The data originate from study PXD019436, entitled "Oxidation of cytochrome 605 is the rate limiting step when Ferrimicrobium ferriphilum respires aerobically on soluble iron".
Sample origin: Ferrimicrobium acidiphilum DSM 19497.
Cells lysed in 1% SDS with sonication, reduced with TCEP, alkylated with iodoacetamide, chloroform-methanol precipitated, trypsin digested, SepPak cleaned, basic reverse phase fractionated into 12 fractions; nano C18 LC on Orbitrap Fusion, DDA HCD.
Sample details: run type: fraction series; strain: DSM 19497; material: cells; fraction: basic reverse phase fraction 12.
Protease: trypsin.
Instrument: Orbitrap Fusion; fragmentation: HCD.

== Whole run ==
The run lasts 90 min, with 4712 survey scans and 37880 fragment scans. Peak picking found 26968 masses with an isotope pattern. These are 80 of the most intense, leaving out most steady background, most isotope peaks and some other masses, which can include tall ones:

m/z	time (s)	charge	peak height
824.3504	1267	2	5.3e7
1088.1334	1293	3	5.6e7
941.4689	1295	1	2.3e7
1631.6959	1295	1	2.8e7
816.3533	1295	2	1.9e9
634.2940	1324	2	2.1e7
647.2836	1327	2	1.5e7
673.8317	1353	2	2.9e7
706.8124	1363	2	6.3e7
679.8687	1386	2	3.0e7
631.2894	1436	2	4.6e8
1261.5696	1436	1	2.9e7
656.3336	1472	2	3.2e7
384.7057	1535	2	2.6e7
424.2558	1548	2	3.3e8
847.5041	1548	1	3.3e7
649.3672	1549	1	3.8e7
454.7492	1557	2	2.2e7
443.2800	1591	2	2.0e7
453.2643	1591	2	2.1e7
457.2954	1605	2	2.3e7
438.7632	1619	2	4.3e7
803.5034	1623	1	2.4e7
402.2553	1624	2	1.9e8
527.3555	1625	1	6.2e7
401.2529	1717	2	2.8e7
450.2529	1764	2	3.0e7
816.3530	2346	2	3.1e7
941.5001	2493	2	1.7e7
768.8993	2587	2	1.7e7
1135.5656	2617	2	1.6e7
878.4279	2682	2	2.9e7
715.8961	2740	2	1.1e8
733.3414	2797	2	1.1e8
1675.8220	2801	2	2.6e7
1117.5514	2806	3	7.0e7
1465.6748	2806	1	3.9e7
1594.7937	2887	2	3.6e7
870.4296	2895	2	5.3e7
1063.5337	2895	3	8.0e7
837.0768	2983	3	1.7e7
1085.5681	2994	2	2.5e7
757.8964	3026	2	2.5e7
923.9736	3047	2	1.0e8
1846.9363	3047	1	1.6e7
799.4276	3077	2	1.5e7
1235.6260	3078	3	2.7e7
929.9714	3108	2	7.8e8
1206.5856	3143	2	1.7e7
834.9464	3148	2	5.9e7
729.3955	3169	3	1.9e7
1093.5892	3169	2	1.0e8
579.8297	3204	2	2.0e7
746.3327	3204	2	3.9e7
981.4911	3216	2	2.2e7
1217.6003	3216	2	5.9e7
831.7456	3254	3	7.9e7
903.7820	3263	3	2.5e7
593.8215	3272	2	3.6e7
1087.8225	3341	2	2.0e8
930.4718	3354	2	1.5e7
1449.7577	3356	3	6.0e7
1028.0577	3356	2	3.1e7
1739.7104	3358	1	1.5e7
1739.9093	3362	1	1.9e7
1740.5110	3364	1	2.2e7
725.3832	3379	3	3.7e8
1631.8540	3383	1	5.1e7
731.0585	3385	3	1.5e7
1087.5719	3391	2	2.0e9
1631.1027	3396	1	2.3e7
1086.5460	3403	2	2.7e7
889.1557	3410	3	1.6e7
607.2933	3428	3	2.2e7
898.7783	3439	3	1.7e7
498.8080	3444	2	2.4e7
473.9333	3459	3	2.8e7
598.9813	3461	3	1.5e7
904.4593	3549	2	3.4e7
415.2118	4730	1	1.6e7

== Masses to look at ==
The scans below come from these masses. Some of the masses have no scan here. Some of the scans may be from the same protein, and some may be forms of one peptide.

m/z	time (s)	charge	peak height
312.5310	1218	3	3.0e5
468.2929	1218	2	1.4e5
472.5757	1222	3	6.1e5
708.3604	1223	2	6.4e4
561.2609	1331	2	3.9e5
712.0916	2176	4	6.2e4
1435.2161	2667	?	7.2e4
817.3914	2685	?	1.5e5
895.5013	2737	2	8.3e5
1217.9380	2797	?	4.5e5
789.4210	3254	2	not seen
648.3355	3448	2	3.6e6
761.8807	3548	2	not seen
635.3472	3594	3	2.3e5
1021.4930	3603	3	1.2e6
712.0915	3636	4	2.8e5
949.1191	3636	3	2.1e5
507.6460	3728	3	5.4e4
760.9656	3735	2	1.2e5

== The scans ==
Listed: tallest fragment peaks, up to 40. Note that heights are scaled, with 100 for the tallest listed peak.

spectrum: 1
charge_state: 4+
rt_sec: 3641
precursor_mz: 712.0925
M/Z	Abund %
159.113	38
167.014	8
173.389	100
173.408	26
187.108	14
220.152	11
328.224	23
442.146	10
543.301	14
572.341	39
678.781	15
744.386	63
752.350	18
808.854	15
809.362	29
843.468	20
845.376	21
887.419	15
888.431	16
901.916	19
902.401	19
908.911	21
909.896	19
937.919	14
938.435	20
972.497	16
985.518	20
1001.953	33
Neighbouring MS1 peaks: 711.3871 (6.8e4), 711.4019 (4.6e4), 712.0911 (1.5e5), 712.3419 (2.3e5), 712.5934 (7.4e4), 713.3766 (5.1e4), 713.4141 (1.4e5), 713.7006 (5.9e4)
Candidates:
1) SVAEGETGHAFGHFDFLAEVGDPVTGAK (90%)
Annotation: 159.113 = a2; 187.108 = b2; 572.341 = y6; 744.386 = y8; 843.468 = y9; 845.376 = b16^2; 901.916 = b17^2; 972.497 = y10; 1001.953 = b19^2

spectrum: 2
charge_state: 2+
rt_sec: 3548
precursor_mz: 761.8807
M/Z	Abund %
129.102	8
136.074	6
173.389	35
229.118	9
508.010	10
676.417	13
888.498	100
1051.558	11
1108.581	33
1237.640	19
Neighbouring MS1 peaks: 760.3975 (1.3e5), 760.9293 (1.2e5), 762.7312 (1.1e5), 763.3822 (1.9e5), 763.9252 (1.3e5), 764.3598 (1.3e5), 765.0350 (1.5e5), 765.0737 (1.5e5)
Candidates:
1) ADVEGYPDVAALFR (90%)
Annotation: 136.074 = imm. Y; 229.118 = int. VE; 676.417 = y6; 888.498 = y8; 1051.558 = y9; 1108.581 = y10; 1237.640 = y11

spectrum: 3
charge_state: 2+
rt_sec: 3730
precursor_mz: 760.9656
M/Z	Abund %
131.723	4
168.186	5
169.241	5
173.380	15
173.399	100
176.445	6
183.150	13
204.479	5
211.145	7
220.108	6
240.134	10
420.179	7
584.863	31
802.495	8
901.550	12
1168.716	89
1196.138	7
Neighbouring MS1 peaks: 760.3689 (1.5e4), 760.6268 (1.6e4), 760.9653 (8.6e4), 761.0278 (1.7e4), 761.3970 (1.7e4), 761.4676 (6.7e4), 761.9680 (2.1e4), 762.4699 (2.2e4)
Candidates:
1) AAPIPAVVILAGVMAK (90%)
Annotation: 183.150 = int. PI-28; 211.145 = int. PI; 240.134 = b3; 584.863 = y12^2; 802.495 = y8; 901.550 = y9; 1168.716 = y12

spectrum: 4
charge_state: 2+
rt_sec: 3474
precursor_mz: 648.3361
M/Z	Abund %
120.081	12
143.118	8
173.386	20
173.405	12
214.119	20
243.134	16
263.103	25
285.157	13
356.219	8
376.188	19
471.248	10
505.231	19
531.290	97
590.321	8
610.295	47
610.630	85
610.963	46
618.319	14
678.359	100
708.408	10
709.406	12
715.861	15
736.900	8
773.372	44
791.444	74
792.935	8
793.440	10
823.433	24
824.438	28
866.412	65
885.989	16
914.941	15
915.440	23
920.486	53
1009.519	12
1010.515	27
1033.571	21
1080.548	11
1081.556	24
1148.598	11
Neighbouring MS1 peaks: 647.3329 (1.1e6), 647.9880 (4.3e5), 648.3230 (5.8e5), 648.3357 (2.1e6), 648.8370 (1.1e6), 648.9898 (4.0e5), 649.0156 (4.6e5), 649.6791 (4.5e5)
Candidates:
1) FDLELFPATSR (99%)
Annotation: 120.081 = imm. F; 243.134 = int. LE; 263.103 = b2; 356.219 = int. LEL; 376.188 = b3; 471.248 = int. DLEL; 505.231 = b4; 531.290 = y5; 590.321 = a5; 618.319 = b5; 678.359 = y6; 791.444 = y7; 920.486 = y8; 1033.571 = y9; 1148.598 = y10
Probably mixed in: VNAWDTALTFR/2 at m/z 647.33, with 214.119 = b2; 285.157 = b3; 708.408 = y6; 823.433 = y7; 1009.519 = y8; 1080.548 = y9

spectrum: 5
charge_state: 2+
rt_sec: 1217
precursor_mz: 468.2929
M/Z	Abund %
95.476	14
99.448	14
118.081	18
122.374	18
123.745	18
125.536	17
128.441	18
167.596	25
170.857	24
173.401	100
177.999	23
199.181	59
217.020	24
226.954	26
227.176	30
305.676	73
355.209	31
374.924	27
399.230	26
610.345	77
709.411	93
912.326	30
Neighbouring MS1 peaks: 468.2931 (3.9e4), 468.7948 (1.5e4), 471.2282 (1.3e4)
Candidates:
1) LIVHQLGR (90%)
Annotation: 199.181 = a2; 227.176 = b2; 305.676 = y5^2; 355.209 = y6^2; 610.345 = y5; 709.411 = y6

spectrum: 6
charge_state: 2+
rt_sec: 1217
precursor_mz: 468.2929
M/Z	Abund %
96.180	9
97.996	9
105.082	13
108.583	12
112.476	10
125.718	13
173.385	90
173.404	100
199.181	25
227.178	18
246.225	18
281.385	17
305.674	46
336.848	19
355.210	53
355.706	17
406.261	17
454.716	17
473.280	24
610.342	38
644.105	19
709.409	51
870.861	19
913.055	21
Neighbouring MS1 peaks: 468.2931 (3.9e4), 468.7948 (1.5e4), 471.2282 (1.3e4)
The same precursor as scan 5 and at about the same time. Shared peaks include scan 5's b2, y5, y5^2, y6 and y6^2.
Candidates:
1) LIVHQLGR (90%)
Annotation: 199.181 = a2; 227.178 = b2; 305.674 = y5^2; 355.210 = y6^2; 473.280 = y4; 610.342 = y5; 709.409 = y6

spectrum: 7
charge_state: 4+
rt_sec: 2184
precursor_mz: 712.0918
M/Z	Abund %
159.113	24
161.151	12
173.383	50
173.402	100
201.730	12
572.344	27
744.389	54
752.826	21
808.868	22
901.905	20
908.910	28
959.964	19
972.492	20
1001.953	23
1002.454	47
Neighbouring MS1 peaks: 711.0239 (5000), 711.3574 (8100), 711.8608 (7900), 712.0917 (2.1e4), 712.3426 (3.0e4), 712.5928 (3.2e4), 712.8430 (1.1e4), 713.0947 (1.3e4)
The same precursor as scan 1, but 24 min earlier. Recurring here: that scan's b17^2, b19^2, y6, y8 and y10.
Candidates:
1) SVAEGETGHAFGHFDFLAEVGDPVTGAK (60%)
Annotation: 159.113 = a2; 572.344 = y6; 744.389 = y8; 901.905 = b17^2; 972.492 = y10; 1001.953 = b19^2; 1002.454 = b19^2 13C

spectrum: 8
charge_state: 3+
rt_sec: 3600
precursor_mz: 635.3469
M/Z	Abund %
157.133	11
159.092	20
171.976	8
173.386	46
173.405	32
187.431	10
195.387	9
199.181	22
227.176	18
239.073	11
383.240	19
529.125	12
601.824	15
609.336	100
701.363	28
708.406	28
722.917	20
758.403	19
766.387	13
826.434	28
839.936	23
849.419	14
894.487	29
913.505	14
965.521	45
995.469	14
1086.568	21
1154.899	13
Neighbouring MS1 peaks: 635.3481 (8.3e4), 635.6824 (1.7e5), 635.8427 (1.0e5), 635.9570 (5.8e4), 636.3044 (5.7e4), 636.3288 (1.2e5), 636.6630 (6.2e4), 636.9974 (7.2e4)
Candidates:
1) LLELNQDIAWVPEHVK (90%)
Annotation: 159.092 = imm. W; 199.181 = a2; 227.176 = b2; 383.240 = y3; 609.336 = y5; 708.406 = y6; 826.434 = b7; 894.487 = y7; 965.521 = y8

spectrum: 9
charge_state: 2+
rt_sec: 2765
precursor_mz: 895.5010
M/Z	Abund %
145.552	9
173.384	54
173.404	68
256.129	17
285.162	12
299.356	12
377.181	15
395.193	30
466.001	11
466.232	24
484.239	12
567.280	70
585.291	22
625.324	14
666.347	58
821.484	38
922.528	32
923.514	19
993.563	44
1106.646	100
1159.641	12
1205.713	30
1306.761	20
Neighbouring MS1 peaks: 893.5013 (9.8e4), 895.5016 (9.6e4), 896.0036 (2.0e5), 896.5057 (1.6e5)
Candidates:
1) [-17.0265]-QVTTATVIATPSTLYIK (90%)
Annotation: 395.193 = b4-18; 466.232 = b5-18; 484.239 = b5; 567.280 = b6-18; 585.291 = b6; 666.347 = b7-18; 821.484 = y7; 922.528 = y8; 993.563 = y9; 1106.646 = y10; 1205.713 = y11; 1306.761 = y12

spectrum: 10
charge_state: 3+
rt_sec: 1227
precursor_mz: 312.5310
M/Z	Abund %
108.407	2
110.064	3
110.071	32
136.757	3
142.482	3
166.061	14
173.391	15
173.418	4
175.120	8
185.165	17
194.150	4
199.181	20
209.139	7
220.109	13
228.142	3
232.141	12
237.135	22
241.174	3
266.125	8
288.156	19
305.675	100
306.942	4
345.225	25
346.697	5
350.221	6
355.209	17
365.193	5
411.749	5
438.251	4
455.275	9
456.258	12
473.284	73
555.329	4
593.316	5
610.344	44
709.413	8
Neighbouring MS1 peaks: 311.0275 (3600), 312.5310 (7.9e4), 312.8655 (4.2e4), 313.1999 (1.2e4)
Same neutral mass as scan 5, at another charge and at about the same time. The peaks in common include that scan's y5, y5^2, y6 and y6^2.
Candidates:
1) LIVHQLGR (99%)
Annotation: 110.071 = imm. H; 175.120 = y1; 199.181 = a2; 209.139 = int. VH-28; 232.141 = y2; 237.135 = int. VH; 266.125 = int. HQ; 305.675 = y5^2; 345.225 = y3; 346.697 = y6-17^2; 350.221 = int. IVH; 355.209 = y6^2; 365.193 = int. VHQ; 411.749 = y7^2; 455.275 = y4-18; 456.258 = y4-17; 473.284 = y4; 593.316 = y5-17; 610.344 = y5; 709.413 = y6

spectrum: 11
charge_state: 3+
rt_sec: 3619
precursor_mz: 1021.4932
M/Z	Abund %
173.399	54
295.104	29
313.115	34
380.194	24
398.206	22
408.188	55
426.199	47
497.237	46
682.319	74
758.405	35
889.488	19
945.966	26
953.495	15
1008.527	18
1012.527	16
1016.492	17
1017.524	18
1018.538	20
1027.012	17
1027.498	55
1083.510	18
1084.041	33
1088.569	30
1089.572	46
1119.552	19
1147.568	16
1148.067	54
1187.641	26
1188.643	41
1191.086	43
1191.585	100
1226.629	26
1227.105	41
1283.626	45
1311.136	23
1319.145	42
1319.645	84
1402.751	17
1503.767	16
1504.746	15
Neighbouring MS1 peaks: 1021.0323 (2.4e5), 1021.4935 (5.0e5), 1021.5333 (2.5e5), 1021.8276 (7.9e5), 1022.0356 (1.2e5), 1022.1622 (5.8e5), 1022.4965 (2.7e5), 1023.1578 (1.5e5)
Candidates: not identified

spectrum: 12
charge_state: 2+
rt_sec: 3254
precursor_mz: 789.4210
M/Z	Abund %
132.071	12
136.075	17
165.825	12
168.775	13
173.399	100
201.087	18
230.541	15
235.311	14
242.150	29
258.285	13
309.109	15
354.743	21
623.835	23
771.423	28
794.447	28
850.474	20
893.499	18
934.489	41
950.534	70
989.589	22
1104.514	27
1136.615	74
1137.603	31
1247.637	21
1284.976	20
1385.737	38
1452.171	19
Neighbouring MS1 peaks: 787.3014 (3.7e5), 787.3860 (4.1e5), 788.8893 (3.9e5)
Candidates:
1) EALQWGVQTYAALK (90%)
Annotation: 136.075 = imm. Y; 201.087 = b2; 623.835 = y11-18^2; 794.447 = y7; 893.499 = y8; 950.534 = y9; 1136.615 = y10; 1247.637 = y11-17

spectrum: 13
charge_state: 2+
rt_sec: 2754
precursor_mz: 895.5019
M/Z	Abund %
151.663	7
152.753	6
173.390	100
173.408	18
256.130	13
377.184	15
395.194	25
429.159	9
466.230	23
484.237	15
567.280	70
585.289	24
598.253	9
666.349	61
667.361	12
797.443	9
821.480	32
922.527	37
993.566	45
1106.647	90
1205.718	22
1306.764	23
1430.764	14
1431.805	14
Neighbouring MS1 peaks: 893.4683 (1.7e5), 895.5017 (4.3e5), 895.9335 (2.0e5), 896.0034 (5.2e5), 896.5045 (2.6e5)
Same precursor as scan 9 and at about the same time. The peaks in common include scan 9's b5, b6, y7, y8, y9, y10, y11 and y12.
Candidates:
1) [-17.0265]-QVTTATVIATPSTLYIK (90%)
Annotation: 395.194 = b4-18; 466.230 = b5-18; 484.237 = b5; 567.280 = b6-18; 585.289 = b6; 666.349 = b7-18; 797.443 = b8; 821.480 = y7; 922.527 = y8; 993.566 = y9; 1106.647 = y10; 1205.718 = y11; 1306.764 = y12

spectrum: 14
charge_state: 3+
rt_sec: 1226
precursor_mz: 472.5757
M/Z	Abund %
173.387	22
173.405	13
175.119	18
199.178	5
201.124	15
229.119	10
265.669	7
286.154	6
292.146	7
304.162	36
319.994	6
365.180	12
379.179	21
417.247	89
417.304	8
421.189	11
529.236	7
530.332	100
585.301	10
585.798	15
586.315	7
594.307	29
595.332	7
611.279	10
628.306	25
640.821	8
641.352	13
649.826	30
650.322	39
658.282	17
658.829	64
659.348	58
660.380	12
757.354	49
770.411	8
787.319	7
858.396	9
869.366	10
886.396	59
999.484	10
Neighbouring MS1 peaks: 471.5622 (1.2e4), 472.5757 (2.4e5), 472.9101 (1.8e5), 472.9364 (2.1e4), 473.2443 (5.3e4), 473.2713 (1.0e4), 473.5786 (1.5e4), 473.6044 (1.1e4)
Candidates:
1) VERENEELLER (99%)
Annotation: 175.119 = y1; 201.124 = a2; 229.119 = b2; 265.669 = y4^2; 286.154 = y2-18; 304.162 = y2; 379.179 = b6^2; 417.247 = y3; 529.236 = int. EREN; 530.332 = y4; 585.301 = y9-18^2; 585.798 = y9-17^2; 594.307 = y9^2; 611.279 = b5-17; 628.306 = b5; 649.826 = y10-18^2; 650.322 = y10-18^2 13C; 658.829 = y10^2; 757.354 = b6; 770.411 = y6-18; 858.396 = a7; 869.366 = b7-17; 886.396 = b7; 999.484 = b8

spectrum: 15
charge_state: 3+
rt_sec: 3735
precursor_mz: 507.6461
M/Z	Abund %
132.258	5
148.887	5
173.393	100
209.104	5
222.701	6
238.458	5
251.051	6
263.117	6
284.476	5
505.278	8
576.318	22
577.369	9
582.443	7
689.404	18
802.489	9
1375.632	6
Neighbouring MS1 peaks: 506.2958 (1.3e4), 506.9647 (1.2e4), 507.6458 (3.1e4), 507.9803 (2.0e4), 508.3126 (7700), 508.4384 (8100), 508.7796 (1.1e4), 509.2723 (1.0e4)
Candidates:
1) AAPIPAVVILAGVMAK (90%)
Annotation: 505.278 = y5; 576.318 = y6; 577.369 = int. PIPAVV; 689.404 = y7; 802.489 = y8

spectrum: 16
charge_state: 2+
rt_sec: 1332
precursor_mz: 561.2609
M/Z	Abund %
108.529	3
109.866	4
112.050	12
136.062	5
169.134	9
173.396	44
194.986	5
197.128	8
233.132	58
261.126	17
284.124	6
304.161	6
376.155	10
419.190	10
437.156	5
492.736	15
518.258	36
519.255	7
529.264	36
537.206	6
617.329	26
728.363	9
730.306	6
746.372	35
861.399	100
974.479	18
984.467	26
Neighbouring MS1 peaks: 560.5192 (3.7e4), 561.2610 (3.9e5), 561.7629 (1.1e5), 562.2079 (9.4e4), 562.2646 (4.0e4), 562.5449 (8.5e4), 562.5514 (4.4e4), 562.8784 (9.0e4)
Candidates:
1) M[+15.9949]LDEVVDRE (99%)
Annotation: 197.128 = b2-64; 233.132 = a2; 261.126 = b2; 304.161 = y2; 376.155 = b3; 419.190 = y3; 518.258 = y4; 529.264 = parent-64^2; 617.329 = y5; 728.363 = y6-18; 746.372 = y6; 861.399 = y7

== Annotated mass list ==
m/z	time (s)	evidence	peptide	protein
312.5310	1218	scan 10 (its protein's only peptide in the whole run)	LIVHQLGR	purL (rests on one peptide)
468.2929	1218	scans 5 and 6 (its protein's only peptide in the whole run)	LIVHQLGR	purL (rests on one peptide)
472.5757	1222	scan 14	VERENEELLER	N-glycosyltransferase (A0A0D8FY92)
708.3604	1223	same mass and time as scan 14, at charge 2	VERENEELLER	N-glycosyltransferase (A0A0D8FY92)
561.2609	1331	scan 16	M[+15.9949]LDEVVDRE	mhqR
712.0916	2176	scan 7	SVAEGETGHAFGHFDFLAEVGDPVTGAK (uncertain)	rbr1, if the peptide is right
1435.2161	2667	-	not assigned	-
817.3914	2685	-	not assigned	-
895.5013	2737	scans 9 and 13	[-17.0265]-QVTTATVIATPSTLYIK	Uncharacterized protein (A0A0D8FU46)
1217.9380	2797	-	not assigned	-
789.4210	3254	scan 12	EALQWGVQTYAALK	eno
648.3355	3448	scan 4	FDLELFPATSR	nuoM
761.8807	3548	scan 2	ADVEGYPDVAALFR	rbr1
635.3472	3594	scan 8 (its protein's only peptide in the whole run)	LLELNQDIAWVPEHVK	ileS (rests on one peptide)
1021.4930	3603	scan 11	not assigned	-
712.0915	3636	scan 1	SVAEGETGHAFGHFDFLAEVGDPVTGAK	rbr1
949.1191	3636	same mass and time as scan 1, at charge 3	SVAEGETGHAFGHFDFLAEVGDPVTGAK	rbr1
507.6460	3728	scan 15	AAPIPAVVILAGVMAK	nuoM
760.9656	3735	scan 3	AAPIPAVVILAGVMAK	nuoM

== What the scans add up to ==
- Scans 1 and 2: 2 peptides of Rubrerythrin-1 (rbr1, A0A0D8FWX3). These scans cover residues 34-75 of its 139 residues. Scan 7 may belong here too.
- Scans 3, 4 and 15: 2 peptides of NADH-quinone oxidoreductase subunit M (nuoM, A0A0D8FWL1). These scans cover residues 240-255 and 264-274 of its 511 residues.